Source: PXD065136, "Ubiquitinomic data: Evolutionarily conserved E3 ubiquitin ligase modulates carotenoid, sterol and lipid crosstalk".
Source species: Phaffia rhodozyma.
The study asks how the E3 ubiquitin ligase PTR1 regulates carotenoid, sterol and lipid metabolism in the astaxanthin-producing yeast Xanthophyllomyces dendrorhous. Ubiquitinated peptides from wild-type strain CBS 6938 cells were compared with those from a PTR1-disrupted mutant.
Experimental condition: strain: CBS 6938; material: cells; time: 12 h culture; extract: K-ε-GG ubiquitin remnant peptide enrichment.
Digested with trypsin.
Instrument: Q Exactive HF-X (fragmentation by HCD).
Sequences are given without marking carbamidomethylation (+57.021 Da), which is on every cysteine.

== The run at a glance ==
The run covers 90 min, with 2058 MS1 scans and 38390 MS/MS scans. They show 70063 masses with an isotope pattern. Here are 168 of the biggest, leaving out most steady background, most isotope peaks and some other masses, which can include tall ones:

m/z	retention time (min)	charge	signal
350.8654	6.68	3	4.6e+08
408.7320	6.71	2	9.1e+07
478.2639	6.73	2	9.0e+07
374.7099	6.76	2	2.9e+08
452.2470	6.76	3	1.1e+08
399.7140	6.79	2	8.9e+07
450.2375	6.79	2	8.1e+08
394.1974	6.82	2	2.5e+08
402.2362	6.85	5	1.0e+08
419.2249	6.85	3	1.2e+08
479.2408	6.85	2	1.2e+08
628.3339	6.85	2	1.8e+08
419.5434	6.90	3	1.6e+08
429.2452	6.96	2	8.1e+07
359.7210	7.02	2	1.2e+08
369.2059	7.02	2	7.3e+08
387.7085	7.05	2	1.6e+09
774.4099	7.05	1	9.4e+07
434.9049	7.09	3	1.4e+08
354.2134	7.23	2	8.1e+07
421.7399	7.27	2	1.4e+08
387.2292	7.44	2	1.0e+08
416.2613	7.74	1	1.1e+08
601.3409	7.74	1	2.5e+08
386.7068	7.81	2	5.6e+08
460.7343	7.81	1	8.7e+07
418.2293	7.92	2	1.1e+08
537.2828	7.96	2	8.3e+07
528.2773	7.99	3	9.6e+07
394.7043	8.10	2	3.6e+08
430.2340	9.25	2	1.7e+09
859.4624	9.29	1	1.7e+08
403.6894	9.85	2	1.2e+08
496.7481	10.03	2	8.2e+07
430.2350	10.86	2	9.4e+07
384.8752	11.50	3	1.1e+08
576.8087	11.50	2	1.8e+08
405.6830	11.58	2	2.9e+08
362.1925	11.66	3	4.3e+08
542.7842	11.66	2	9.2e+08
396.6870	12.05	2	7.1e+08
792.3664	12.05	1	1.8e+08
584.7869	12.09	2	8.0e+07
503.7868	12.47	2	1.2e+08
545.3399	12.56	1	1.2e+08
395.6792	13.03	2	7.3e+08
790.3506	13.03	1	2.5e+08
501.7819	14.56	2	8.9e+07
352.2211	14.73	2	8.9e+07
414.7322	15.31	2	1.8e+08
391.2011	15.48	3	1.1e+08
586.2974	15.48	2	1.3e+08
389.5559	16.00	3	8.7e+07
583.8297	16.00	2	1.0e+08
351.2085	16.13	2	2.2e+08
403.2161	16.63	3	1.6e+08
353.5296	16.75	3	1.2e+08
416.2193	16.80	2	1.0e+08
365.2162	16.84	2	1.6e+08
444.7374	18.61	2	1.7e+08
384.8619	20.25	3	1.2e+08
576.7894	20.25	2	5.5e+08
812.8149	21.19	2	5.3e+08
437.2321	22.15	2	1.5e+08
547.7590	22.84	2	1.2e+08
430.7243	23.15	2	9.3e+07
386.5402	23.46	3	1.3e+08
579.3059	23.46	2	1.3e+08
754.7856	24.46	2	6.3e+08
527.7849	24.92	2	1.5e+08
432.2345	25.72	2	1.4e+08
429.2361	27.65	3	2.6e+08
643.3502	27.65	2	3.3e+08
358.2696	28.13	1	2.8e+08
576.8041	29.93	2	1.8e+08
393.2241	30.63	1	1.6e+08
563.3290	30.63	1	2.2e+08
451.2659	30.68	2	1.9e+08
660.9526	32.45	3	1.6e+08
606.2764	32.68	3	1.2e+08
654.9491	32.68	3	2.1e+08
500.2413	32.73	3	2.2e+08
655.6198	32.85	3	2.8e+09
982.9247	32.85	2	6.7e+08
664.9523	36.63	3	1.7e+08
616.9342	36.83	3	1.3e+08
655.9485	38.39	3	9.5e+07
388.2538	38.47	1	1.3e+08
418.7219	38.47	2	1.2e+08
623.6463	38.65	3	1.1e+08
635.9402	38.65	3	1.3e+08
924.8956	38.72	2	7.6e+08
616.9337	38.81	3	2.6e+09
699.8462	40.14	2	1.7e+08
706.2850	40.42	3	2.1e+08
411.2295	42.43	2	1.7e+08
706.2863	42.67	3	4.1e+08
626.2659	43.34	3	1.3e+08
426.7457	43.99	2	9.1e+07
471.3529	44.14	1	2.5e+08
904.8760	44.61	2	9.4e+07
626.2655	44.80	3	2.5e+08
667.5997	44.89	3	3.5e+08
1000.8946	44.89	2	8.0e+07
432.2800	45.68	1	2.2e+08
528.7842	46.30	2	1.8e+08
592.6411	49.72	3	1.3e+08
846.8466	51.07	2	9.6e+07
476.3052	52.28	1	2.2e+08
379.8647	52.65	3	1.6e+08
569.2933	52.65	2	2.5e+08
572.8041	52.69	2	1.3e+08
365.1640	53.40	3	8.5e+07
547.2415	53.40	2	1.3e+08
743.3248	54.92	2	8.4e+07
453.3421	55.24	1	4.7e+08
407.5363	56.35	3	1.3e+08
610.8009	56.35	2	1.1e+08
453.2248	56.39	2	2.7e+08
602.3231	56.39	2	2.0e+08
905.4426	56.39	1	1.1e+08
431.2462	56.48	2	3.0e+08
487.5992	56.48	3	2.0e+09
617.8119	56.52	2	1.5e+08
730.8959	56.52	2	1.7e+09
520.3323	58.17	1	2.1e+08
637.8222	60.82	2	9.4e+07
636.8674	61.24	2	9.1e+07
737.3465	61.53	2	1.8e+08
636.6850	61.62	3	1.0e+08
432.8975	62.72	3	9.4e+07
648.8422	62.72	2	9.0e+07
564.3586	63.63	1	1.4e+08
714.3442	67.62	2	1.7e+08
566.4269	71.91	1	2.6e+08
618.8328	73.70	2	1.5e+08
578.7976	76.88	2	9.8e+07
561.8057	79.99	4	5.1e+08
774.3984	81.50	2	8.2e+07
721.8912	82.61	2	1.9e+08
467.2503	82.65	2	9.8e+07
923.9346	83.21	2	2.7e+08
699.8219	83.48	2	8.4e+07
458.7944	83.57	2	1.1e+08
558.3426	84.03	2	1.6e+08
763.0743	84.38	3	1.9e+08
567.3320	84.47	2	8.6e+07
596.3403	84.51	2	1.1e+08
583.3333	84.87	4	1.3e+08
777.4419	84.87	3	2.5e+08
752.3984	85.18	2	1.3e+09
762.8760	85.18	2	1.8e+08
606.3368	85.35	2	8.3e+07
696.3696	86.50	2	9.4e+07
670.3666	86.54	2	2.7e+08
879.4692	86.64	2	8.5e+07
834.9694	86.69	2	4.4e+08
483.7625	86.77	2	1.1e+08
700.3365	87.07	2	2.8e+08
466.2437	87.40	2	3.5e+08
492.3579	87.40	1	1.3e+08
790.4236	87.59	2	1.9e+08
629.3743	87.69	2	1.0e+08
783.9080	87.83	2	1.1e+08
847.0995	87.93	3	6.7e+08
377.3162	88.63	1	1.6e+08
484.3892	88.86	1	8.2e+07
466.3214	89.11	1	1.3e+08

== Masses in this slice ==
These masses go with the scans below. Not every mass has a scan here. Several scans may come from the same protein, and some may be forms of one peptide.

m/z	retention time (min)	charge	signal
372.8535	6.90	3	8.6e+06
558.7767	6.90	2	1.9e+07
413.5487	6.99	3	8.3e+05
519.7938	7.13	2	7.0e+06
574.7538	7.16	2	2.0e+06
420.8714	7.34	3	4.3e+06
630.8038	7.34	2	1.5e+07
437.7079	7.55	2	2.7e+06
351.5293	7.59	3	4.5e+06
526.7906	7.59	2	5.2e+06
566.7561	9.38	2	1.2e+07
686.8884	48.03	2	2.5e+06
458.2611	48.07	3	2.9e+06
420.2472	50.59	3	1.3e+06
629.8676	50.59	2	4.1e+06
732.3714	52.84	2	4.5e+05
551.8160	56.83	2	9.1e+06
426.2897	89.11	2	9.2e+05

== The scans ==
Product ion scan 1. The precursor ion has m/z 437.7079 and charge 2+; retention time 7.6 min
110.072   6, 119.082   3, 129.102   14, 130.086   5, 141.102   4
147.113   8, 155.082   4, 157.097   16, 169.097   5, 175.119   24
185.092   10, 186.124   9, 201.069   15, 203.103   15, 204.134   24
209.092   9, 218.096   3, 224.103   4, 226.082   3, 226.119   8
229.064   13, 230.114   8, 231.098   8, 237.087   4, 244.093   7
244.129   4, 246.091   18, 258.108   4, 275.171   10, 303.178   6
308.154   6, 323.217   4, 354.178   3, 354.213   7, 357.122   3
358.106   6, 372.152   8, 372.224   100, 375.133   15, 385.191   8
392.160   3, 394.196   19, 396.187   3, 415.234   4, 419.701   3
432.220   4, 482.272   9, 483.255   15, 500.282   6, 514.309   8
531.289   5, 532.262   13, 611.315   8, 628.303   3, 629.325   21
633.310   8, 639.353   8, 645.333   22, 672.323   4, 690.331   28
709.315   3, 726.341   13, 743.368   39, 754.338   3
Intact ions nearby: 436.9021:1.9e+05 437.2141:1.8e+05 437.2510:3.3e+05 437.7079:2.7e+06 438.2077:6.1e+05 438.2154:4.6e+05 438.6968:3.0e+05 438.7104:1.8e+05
Best hit: MNEQPAGK
Probability: 0.99
Peaks accounted for: 129.102 -> y1-H2O; 130.086 -> y1-NH3; 141.102 -> internal-PA-CO; 147.113 -> y1; 169.097 -> internal-PA; 186.124 -> y2-H2O; 204.134 -> y2; 218.096 -> a2; 226.082 -> internal-NE-H2O; 226.119 -> internal-QP; 229.064 -> b2-NH3; 230.114 -> internal-EQ-CO; 244.093 -> internal-NE; 246.091 -> b2; 258.108 -> internal-EQ; 275.171 -> y3; 354.178 -> internal-QPAG; 354.213 -> y4-H2O; 357.122 -> b3-H2O; 358.106 -> b3-NH3; 372.152 -> internal-NEQ; 372.224 -> y4; 375.133 -> b3; 483.255 -> y5-NH3; 500.282 -> y5; 611.315 -> y6-H2O; 629.325 -> y6; 726.341 -> y7-NH3; 743.368 -> y7

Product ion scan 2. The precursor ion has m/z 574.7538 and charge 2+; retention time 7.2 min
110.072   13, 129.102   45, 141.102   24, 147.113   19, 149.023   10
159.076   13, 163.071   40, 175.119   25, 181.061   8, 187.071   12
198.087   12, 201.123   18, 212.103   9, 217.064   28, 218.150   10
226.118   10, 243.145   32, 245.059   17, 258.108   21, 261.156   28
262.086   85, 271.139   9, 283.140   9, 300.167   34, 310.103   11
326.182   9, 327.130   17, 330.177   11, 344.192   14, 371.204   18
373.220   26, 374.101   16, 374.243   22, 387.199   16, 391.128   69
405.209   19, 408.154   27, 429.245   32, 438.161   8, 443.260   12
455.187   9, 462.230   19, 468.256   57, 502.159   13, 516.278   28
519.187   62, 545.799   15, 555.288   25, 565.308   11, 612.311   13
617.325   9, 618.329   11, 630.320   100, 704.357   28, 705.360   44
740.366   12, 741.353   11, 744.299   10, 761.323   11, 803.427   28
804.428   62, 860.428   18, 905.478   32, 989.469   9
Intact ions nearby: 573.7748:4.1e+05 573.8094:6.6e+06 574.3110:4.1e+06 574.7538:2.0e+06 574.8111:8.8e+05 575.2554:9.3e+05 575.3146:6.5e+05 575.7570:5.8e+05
Best hit: M[Oxidation]NEQPAGK[GG]SG
Probability: 0.99
Peaks accounted for: 163.071 -> y2; 198.087 -> b2-CH4SO; 226.118 -> internal-PAG; 245.059 -> b2-NH3; 262.086 -> b2; 327.130 -> b3-CH4SO; 371.204 -> internal-AGK[GG]; 374.101 -> b3-NH3; 387.199 -> y3-H2O; 391.128 -> b3; 405.209 -> y3; 455.187 -> b4-CH4SO; 462.230 -> y4; 468.256 -> internal-PAGK[GG]; 502.159 -> b4-NH3; 519.187 -> b4; 555.288 -> internal-PAGK[GG]S; 612.311 -> y6-H2O; 630.320 -> y6; 740.366 -> y7-H2O; 741.353 -> y7-NH3; 744.299 -> b7

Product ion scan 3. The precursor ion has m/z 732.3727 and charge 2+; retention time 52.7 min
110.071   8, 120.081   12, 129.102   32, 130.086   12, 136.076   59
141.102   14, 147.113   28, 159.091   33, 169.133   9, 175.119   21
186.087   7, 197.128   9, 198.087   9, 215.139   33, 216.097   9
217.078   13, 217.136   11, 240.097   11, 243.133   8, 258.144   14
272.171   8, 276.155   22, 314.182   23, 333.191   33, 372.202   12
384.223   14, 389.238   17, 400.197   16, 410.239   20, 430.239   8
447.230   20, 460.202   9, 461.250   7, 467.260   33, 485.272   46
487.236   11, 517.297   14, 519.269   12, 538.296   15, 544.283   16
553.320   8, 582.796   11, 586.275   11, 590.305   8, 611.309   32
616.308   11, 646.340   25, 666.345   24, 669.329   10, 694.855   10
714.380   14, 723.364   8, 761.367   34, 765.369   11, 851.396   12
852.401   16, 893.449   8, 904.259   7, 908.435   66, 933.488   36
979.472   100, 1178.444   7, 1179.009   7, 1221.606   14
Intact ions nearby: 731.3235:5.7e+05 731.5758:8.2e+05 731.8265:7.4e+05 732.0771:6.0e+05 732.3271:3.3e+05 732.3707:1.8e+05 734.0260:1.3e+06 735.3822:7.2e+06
Best hit: ELK[GG]AFDEQLEK
Probability: 0.99
Peaks accounted for: 120.081 -> imm F; 129.102 -> y1-H2O; 130.086 -> y1-NH3; 147.113 -> y1; 215.139 -> a2; 243.133 -> b2; 258.144 -> y2-H2O; 276.155 -> y2; 314.182 -> internal-K[GG]A; 389.238 -> y3; 461.250 -> internal-K[GG]AF; 467.260 -> b3-H2O; 485.272 -> b3; 517.297 -> y4; 538.296 -> b4-H2O; 611.309 -> y9++; 646.340 -> y5; 723.364 -> p-H2O++; 761.367 -> y6; 908.435 -> y7; 979.472 -> y8; 1221.606 -> y9

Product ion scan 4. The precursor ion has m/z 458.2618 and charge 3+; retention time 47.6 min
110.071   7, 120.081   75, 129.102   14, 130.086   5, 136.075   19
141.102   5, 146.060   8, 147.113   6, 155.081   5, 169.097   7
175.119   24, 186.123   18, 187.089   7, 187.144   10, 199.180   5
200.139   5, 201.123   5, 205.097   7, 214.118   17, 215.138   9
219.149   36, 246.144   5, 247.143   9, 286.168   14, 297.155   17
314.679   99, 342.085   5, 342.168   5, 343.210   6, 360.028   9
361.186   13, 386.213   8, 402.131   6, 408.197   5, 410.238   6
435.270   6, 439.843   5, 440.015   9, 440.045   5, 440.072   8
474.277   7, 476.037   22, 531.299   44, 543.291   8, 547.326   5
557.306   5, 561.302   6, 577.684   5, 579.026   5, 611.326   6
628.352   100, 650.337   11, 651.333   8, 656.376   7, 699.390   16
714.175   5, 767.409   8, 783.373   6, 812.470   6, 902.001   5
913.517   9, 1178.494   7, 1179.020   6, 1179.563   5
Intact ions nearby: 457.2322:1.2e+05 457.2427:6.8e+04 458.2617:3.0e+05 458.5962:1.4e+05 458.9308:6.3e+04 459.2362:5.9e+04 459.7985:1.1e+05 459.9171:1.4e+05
Best hit: FVNVTLAPGGK[GG]R
Probability: 0.99
Peaks accounted for: 120.081 -> imm F; 141.102 -> internal-AP-CO; 155.081 -> internal-PG; 169.097 -> internal-AP; 175.119 -> y1; 186.123 -> internal-VN-CO; 187.144 -> internal-TL-CO; 201.123 -> internal-VT; 214.118 -> internal-VN; 215.138 -> internal-TL; 219.149 -> a2; 247.143 -> b2; 314.679 -> y5++; 361.186 -> b3; 474.277 -> y3; 531.299 -> y4; 543.291 -> b5-H2O; 561.302 -> b5; 611.326 -> y5-NH3; 628.352 -> y5; 656.376 -> b6-H2O; 699.390 -> y6; 812.470 -> y7; 913.517 -> y8

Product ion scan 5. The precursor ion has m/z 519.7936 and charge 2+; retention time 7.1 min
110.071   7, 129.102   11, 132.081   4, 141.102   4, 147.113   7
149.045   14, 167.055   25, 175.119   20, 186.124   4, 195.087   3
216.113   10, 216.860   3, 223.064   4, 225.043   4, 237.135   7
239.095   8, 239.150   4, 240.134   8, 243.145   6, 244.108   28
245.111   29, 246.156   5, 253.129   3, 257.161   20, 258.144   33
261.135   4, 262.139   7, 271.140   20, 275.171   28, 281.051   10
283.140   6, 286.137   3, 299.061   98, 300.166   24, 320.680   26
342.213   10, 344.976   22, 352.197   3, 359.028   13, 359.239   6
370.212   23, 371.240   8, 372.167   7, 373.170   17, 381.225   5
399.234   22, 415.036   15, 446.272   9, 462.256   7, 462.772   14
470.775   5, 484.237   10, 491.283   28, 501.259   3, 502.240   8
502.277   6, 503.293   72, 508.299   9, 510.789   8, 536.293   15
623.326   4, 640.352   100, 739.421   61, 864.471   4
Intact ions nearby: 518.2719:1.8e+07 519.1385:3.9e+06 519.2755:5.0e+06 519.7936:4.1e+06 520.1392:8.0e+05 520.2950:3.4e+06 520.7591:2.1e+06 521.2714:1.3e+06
Best hit: GK[GG]VHGSLAR
Probability: 0.99
Peaks accounted for: 110.071 -> imm H; 175.119 -> y1; 195.087 -> internal-HG; 237.135 -> internal-VH; 240.134 -> internal-GSL-H2O; 243.145 -> y5-H2O++; 246.156 -> y2; 258.144 -> internal-GSL; 283.140 -> b2-NH3; 300.166 -> b2; 320.680 -> y6++; 342.213 -> y3-NH3; 359.239 -> y3; 370.212 -> y7++; 371.240 -> a3; 381.225 -> b3-H2O; 399.234 -> b3; 446.272 -> y4; 491.283 -> y8++; 503.293 -> y5; 508.299 -> a4; 510.789 -> p-H2O++; 536.293 -> b4; 623.326 -> y6-NH3; 640.352 -> y6; 739.421 -> y7; 864.471 -> b8

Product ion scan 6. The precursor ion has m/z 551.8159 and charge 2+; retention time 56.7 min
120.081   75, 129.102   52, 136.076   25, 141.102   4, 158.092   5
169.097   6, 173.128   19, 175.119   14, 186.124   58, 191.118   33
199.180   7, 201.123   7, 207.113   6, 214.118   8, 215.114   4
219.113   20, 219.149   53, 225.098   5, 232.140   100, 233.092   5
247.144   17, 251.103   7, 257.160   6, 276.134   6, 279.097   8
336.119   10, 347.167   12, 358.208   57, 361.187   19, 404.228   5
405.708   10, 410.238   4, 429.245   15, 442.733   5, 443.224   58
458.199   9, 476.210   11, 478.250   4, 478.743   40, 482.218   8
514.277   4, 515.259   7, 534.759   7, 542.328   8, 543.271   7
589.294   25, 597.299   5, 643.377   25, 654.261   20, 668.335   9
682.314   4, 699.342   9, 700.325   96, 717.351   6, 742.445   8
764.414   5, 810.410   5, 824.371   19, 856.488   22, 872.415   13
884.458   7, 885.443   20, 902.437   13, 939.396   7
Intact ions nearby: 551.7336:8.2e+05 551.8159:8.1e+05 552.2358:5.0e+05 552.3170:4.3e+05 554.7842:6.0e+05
Relative to scan 4, this peptide measures about 270.15 Da lighter. The peaks in common include that scan's b2 and b3. Moved by the same mass: scan 4's y5 to 358.208 (y4 here), y6 to 429.245 (y5 here), y7 to 542.328 (y6 here), y8 to 643.377 (y7 here).
Best hit: FVNVTLAPGGK
Probability: 0.99
Peaks accounted for: 120.081 -> imm F; 129.102 -> y1-H2O; 186.124 -> y2-H2O; 219.149 -> a2; 247.144 -> b2; 358.208 -> y4; 361.187 -> b3; 429.245 -> y5; 443.224 -> b4-NH3; 542.328 -> y6; 643.377 -> y7; 742.445 -> y8; 856.488 -> y9

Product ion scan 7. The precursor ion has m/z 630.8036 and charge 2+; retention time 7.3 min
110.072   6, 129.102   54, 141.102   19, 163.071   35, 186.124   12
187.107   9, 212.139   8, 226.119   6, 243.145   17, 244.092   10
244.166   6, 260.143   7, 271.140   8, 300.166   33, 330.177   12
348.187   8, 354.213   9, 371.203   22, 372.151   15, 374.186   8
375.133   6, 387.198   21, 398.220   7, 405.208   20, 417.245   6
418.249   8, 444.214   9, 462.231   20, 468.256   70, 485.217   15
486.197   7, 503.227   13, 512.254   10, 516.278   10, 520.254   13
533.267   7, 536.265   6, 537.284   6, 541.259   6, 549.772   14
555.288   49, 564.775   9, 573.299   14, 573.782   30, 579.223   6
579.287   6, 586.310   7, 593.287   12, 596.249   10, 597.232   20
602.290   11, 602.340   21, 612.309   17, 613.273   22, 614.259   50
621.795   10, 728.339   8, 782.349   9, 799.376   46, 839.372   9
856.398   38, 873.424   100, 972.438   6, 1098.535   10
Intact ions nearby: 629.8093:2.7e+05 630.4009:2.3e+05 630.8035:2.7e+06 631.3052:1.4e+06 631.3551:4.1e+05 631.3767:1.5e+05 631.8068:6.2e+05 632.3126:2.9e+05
Relative to scan 2, the neutral mass is about 112.10 Da heavier. The peaks in common include that scan's y2, y3 and y4. Shifted by that mass: that scan's b2 to 374.186 (b3 here), b3 to 503.227 (b4 here), b7 to 856.398 (b8 here).
Best hit: KMNEQPAGK[GG]SG
Probability: 0.99
Peaks accounted for: 163.071 -> y2; 226.119 -> internal-PAG; 260.143 -> b2; 371.203 -> internal-AGK[GG]; 372.151 -> internal-NEQ; 374.186 -> b3; 375.133 -> internal-MNE; 387.198 -> y3-H2O; 405.208 -> y3; 444.214 -> y8++; 462.231 -> y4; 468.256 -> internal-PAGK[GG]; 485.217 -> b4-H2O; 486.197 -> b4-NH3; 503.227 -> b4; 533.267 -> y5; 541.259 -> b9-NH3++; 549.772 -> b9++; 555.288 -> internal-PAGK[GG]S; 593.287 -> b10++; 612.309 -> y6-H2O; 613.273 -> b5-H2O; 614.259 -> b5-NH3; 621.795 -> p-H2O++; 728.339 -> b6; 782.349 -> b7-NH3; 799.376 -> b7; 839.372 -> b8-NH3; 856.398 -> b8; 1098.535 -> b9

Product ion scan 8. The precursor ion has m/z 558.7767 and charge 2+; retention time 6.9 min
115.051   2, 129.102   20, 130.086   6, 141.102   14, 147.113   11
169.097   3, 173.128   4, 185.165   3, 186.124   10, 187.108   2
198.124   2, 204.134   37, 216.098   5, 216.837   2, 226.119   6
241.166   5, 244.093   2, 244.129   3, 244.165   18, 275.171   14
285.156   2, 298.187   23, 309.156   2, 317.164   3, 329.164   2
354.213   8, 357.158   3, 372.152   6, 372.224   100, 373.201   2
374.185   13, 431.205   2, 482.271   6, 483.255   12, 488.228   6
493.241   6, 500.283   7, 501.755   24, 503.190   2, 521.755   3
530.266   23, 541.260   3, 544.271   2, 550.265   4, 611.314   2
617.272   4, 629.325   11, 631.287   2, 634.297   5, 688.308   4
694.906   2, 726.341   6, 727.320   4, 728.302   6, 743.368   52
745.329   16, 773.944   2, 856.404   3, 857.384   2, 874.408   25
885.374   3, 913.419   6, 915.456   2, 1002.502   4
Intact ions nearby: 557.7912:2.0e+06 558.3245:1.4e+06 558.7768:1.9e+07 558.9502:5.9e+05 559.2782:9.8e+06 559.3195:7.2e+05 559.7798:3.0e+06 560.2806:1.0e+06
Compared with scan 1, the neutral mass is about 242.14 Da heavier. The peaks in common include that scan's y1, y2, y3, y4, y5, y6 and y7. Moved by the same mass: scan 1's b2 to 488.228 (b3 here), b3 to 617.272 (b4 here).
Best hit: K[GG]MNEQPAGK
Probability: 0.99
Peaks accounted for: 129.102 -> y1-H2O; 130.086 -> y1-NH3; 141.102 -> internal-PA-CO; 147.113 -> y1; 169.097 -> internal-PA; 186.124 -> y2-H2O; 187.108 -> y2-NH3; 198.124 -> internal-QP-CO; 204.134 -> y2; 216.098 -> internal-NE-CO; 226.119 -> internal-QP; 244.093 -> internal-NE; 275.171 -> y3; 354.213 -> y4-H2O; 357.158 -> b2-NH3; 372.152 -> internal-NEQ; 372.224 -> y4; 374.185 -> b2; 483.255 -> y5-NH3; 488.228 -> b3; 500.283 -> y5; 503.190 -> internal-MNEQ; 550.265 -> p-NH3++; 611.314 -> y6-H2O; 617.272 -> b4; 629.325 -> y6; 726.341 -> y7-NH3; 727.320 -> b5-H2O; 728.302 -> b5-NH3; 743.368 -> y7; 745.329 -> b5; 856.404 -> y8-H2O; 857.384 -> y8-NH3; 874.408 -> y8; 913.419 -> b7

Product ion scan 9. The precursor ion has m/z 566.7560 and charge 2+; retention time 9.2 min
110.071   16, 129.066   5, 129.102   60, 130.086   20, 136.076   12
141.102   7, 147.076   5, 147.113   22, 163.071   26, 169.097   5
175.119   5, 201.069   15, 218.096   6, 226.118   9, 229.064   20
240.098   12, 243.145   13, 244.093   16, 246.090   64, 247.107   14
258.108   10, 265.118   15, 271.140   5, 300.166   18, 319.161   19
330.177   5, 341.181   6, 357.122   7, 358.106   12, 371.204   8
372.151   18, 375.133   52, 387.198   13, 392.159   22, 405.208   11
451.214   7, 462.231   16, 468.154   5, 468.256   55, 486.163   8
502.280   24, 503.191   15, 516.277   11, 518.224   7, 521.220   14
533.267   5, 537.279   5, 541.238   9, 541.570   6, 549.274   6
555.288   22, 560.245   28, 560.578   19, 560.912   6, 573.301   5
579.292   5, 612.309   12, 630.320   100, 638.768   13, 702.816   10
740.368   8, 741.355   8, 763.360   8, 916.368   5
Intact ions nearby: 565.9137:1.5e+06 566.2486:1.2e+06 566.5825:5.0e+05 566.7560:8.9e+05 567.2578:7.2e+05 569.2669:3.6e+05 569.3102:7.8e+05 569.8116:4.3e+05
Compared with scan 2, this peptide measures about 16.00 Da lighter. The peaks in common include that scan's y2, y3, y4 and y6. Shifted by that mass: scan 2's b2 to 246.090, b3 to 375.133, b4 to 503.191.
Best hit: MNEQPAGK[GG]SG
Probability: 0.99
Peaks accounted for: 163.071 -> y2; 218.096 -> a2; 226.118 -> internal-PAG; 229.064 -> b2-NH3; 246.090 -> b2; 357.122 -> b3-H2O; 358.106 -> b3-NH3; 371.204 -> internal-AGK[GG]; 372.151 -> internal-NEQ; 375.133 -> b3; 387.198 -> y3-H2O; 405.208 -> y3; 462.231 -> y4; 468.256 -> internal-PAGK[GG]; 486.163 -> b4-NH3; 503.191 -> b4; 533.267 -> y5; 555.288 -> internal-PAGK[GG]S; 612.309 -> y6-H2O; 630.320 -> y6; 740.368 -> y7-H2O; 741.355 -> y7-NH3

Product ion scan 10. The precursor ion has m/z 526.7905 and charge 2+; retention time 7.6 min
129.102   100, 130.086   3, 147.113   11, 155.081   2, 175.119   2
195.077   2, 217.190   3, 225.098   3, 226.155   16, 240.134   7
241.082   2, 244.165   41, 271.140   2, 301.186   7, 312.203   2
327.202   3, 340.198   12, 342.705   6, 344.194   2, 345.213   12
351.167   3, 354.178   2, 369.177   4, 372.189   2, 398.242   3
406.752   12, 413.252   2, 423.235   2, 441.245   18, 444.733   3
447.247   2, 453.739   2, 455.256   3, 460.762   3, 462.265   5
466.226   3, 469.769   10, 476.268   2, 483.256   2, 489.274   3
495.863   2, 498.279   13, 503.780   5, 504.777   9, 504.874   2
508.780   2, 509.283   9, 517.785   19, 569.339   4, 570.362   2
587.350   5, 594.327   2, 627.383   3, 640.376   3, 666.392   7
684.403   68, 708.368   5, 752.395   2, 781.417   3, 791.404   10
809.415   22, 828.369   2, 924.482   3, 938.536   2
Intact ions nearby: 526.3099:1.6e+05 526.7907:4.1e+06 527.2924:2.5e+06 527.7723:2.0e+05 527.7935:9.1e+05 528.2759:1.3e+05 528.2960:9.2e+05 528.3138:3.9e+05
Best hit: [Gln->pyro-Glu]-QEKPK[GG]TPK
Probability: 0.99
Peaks accounted for: 129.102 -> y1-H2O; 130.086 -> y1-NH3; 147.113 -> y1; 226.155 -> y2-H2O; 241.082 -> b2; 244.165 -> y2; 312.203 -> internal-PK[GG]-CO; 327.202 -> y3-H2O; 340.198 -> internal-PK[GG]; 342.705 -> y5++; 344.194 -> internal-K[GG]T; 345.213 -> y3; 351.167 -> b3-H2O; 369.177 -> b3; 398.242 -> y6-NH3++; 406.752 -> y6++; 423.235 -> internal-PK[GG]T-H2O; 441.245 -> internal-PK[GG]T; 444.733 -> b7-H2O++; 453.739 -> b7++; 462.265 -> y7-H2O++; 466.226 -> b4; 517.785 -> p-H2O++; 569.339 -> y4-H2O; 587.350 -> y4; 666.392 -> y5-H2O; 684.403 -> y5; 708.368 -> b5; 781.417 -> a6; 791.404 -> b6-H2O; 809.415 -> b6

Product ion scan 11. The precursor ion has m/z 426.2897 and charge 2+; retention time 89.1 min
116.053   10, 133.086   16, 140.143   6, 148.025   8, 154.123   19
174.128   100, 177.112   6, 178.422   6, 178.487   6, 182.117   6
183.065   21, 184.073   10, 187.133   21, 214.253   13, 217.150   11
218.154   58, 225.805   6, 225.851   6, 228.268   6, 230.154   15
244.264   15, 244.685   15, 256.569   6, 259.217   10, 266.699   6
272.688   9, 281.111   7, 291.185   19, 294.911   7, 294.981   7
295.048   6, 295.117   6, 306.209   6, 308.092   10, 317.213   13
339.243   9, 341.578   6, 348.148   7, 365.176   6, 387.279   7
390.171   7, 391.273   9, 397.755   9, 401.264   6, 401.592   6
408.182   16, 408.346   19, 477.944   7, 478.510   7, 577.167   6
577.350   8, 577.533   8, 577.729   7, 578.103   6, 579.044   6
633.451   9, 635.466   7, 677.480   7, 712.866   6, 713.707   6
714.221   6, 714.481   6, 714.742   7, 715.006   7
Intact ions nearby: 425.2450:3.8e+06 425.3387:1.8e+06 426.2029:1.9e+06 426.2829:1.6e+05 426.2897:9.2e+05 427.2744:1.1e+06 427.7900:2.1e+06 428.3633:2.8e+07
Best hit: no peptide assigned

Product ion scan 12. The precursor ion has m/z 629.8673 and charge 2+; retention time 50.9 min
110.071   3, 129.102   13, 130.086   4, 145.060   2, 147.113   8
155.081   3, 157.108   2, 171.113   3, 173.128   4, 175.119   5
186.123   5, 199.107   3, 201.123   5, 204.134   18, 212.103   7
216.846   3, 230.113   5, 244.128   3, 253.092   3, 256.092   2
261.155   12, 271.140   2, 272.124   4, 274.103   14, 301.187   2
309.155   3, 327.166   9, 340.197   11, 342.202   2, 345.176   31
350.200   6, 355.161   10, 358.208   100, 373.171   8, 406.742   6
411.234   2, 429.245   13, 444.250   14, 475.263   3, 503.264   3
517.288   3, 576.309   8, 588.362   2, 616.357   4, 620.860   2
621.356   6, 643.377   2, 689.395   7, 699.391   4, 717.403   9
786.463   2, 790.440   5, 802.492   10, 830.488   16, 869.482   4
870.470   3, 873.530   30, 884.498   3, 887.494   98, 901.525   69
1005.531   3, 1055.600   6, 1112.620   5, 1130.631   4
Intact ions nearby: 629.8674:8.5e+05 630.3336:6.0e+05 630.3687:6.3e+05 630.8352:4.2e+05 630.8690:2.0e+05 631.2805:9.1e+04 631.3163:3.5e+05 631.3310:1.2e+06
Against scan 6, this peptide measures about 156.10 Da heavier. Recurring here: that scan's y4, y5 and y7. Moved by the same mass: that scan's b3 to 517.288 (b4 here).
Best hit: RFVNVTLAPGGK
Probability: 0.99
Peaks accounted for: 129.102 -> y1-H2O; 130.086 -> y1-NH3; 147.113 -> y1; 155.081 -> internal-PG; 173.128 -> internal-VT-CO; 186.123 -> y2-H2O; 201.123 -> internal-VT; 204.134 -> y2; 212.103 -> internal-PGG; 244.128 -> y3-NH3; 261.155 -> y3; 340.197 -> y4-H2O; 350.200 -> b6-H2O++; 358.208 -> y4; 406.742 -> b7-H2O++; 429.245 -> y5; 517.288 -> b4; 588.362 -> a5; 616.357 -> b5; 620.860 -> p-H2O++; 621.356 -> p-NH3++; 643.377 -> y7; 699.391 -> b6-H2O; 717.403 -> b6; 802.492 -> a7; 830.488 -> b7; 873.530 -> a8; 884.498 -> b8-NH3; 901.525 -> b8; 1055.600 -> b10; 1112.620 -> b11

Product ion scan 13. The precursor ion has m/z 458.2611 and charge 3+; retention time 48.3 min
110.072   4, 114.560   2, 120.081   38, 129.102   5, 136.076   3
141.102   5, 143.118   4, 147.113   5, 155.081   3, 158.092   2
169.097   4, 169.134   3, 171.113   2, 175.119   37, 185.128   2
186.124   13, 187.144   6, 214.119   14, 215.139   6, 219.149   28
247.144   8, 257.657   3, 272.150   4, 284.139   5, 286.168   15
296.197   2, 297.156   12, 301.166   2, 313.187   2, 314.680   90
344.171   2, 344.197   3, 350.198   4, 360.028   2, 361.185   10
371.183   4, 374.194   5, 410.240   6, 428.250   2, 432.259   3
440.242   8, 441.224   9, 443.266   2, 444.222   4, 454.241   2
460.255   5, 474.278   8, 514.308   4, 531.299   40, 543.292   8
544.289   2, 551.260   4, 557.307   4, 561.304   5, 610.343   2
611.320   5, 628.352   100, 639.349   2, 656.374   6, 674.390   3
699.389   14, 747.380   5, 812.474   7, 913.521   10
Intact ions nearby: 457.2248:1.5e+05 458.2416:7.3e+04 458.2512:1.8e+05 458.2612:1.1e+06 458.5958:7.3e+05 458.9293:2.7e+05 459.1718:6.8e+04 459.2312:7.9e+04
The same precursor as scan 4. Shared peaks include that scan's y1, y3, y4, y5, y5++, y6, y7 and y8.
Best hit: FVNVTLAPGGK[GG]R
Probability: 0.99
Peaks accounted for: 120.081 -> imm F; 141.102 -> internal-AP-CO; 155.081 -> internal-PG; 158.092 -> y1-NH3; 169.097 -> internal-AP; 175.119 -> y1; 185.128 -> internal-LA; 186.124 -> internal-VN-CO; 187.144 -> internal-TL-CO; 214.119 -> internal-VN; 215.139 -> internal-TL; 219.149 -> a2; 247.144 -> b2; 313.187 -> internal-VNV; 314.680 -> y5++; 350.198 -> y6++; 361.185 -> b3; 428.250 -> internal-NVTL; 432.259 -> a4; 454.241 -> internal-PGGK[GG]; 460.255 -> b4; 474.278 -> y3; 531.299 -> y4; 543.292 -> b5-H2O; 561.304 -> b5; 611.320 -> y5-NH3; 628.352 -> y5; 656.374 -> b6-H2O; 674.390 -> b6; 699.389 -> y6; 812.474 -> y7; 913.521 -> y8

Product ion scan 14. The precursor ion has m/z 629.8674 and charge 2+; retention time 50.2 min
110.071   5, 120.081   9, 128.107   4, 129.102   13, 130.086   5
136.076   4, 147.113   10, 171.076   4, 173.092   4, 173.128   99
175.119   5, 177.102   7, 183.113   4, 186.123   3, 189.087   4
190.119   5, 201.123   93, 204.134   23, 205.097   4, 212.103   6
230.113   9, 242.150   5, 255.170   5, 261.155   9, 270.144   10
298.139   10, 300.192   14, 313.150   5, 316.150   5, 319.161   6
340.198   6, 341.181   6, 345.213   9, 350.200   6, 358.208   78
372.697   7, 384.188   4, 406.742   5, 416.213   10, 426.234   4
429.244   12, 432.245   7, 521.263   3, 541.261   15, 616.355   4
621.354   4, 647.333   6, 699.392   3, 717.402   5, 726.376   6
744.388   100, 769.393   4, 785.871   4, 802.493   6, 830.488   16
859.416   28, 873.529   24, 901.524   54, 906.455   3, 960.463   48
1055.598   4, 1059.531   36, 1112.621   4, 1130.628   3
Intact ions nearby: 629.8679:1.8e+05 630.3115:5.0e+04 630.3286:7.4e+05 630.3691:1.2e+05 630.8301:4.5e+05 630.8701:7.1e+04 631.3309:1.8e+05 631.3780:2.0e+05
The same precursor as scan 12. Shared peaks include scan 12's b8, b10, b11, y1, y2, y3, y4 and y5.
Best hit: RFVNVTLAPGGK
Probability: 0.99
Peaks accounted for: 120.081 -> imm F; 129.102 -> y1-H2O; 130.086 -> y1-NH3; 147.113 -> y1; 186.123 -> y2-H2O; 204.134 -> y2; 212.103 -> internal-PGG; 261.155 -> y3; 340.198 -> y4-H2O; 341.181 -> y4-NH3; 350.200 -> b6-H2O++; 358.208 -> y4; 406.742 -> b7-H2O++; 429.244 -> y5; 616.355 -> b5; 621.354 -> p-NH3++; 699.392 -> b6-H2O; 717.402 -> b6; 802.493 -> a7; 830.488 -> b7; 873.529 -> a8; 901.524 -> b8; 1055.598 -> b10; 1112.621 -> b11
Likely co-fragmented peptide: SIVTDPSQLDGK, charge 2, m/z 630.33; its peaks: 201.123 -> b2; 300.192 -> b3; 319.161 -> y3; 432.245 -> y4; 647.333 -> y6; 744.388 -> y7; 859.416 -> y8; 960.463 -> y9; 1059.531 -> y10

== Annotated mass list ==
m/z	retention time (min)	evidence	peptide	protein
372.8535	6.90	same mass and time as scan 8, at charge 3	K[GG]MNEQPAGK	40S ribosomal protein S30 (A0A0F7SP60)
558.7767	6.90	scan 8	K[GG]MNEQPAGK	40S ribosomal protein S30 (A0A0F7SP60)
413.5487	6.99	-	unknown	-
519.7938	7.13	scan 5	GK[GG]VHGSLAR	40S ribosomal protein S30 (A0A0F7SP60)
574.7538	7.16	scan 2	M[Oxidation]NEQPAGK[GG]SG	40S ribosomal protein S30 (A0A0F7SP60)
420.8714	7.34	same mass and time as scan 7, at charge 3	KMNEQPAGK[GG]SG	40S ribosomal protein S30 (A0A0F7SP60)
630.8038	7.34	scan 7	KMNEQPAGK[GG]SG	40S ribosomal protein S30 (A0A0F7SP60)
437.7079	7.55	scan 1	MNEQPAGK	40S ribosomal protein S30 (A0A0F7SP60)
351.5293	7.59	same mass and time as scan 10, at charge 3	[Gln->pyro-Glu]-QEKPK[GG]TPK	40S ribosomal protein S30 (A0A0F7SP60)
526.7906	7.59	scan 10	[Gln->pyro-Glu]-QEKPK[GG]TPK	40S ribosomal protein S30 (A0A0F7SP60)
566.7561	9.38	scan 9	MNEQPAGK[GG]SG	40S ribosomal protein S30 (A0A0F7SP60)
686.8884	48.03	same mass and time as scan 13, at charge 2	FVNVTLAPGGK[GG]R	40S ribosomal protein S30 (A0A0F7SP60)
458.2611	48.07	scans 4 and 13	FVNVTLAPGGK[GG]R	40S ribosomal protein S30 (A0A0F7SP60)
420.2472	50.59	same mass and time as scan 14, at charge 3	RFVNVTLAPGGK	40S ribosomal protein S30 (A0A0F7SP60)
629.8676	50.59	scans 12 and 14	RFVNVTLAPGGK	40S ribosomal protein S30 (A0A0F7SP60)
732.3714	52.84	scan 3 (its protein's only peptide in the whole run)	ELK[GG]AFDEQLEK	Tpt-domain-containing protein (A0A0F7STA0) (rests on one peptide)
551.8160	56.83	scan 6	FVNVTLAPGGK	40S ribosomal protein S30 (A0A0F7SP60)
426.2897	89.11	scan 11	unknown	-

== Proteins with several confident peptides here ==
- Scans 1, 2, 4, 5, 6, 7, 8, 9, 10, 12, 13 and 14: 9 peptides of 40S ribosomal protein S30 (A0A0F7SP60, Phaffia rhodozyma). These scans cover residues 2-10, 24-31 and 43-66 of its 66 residues.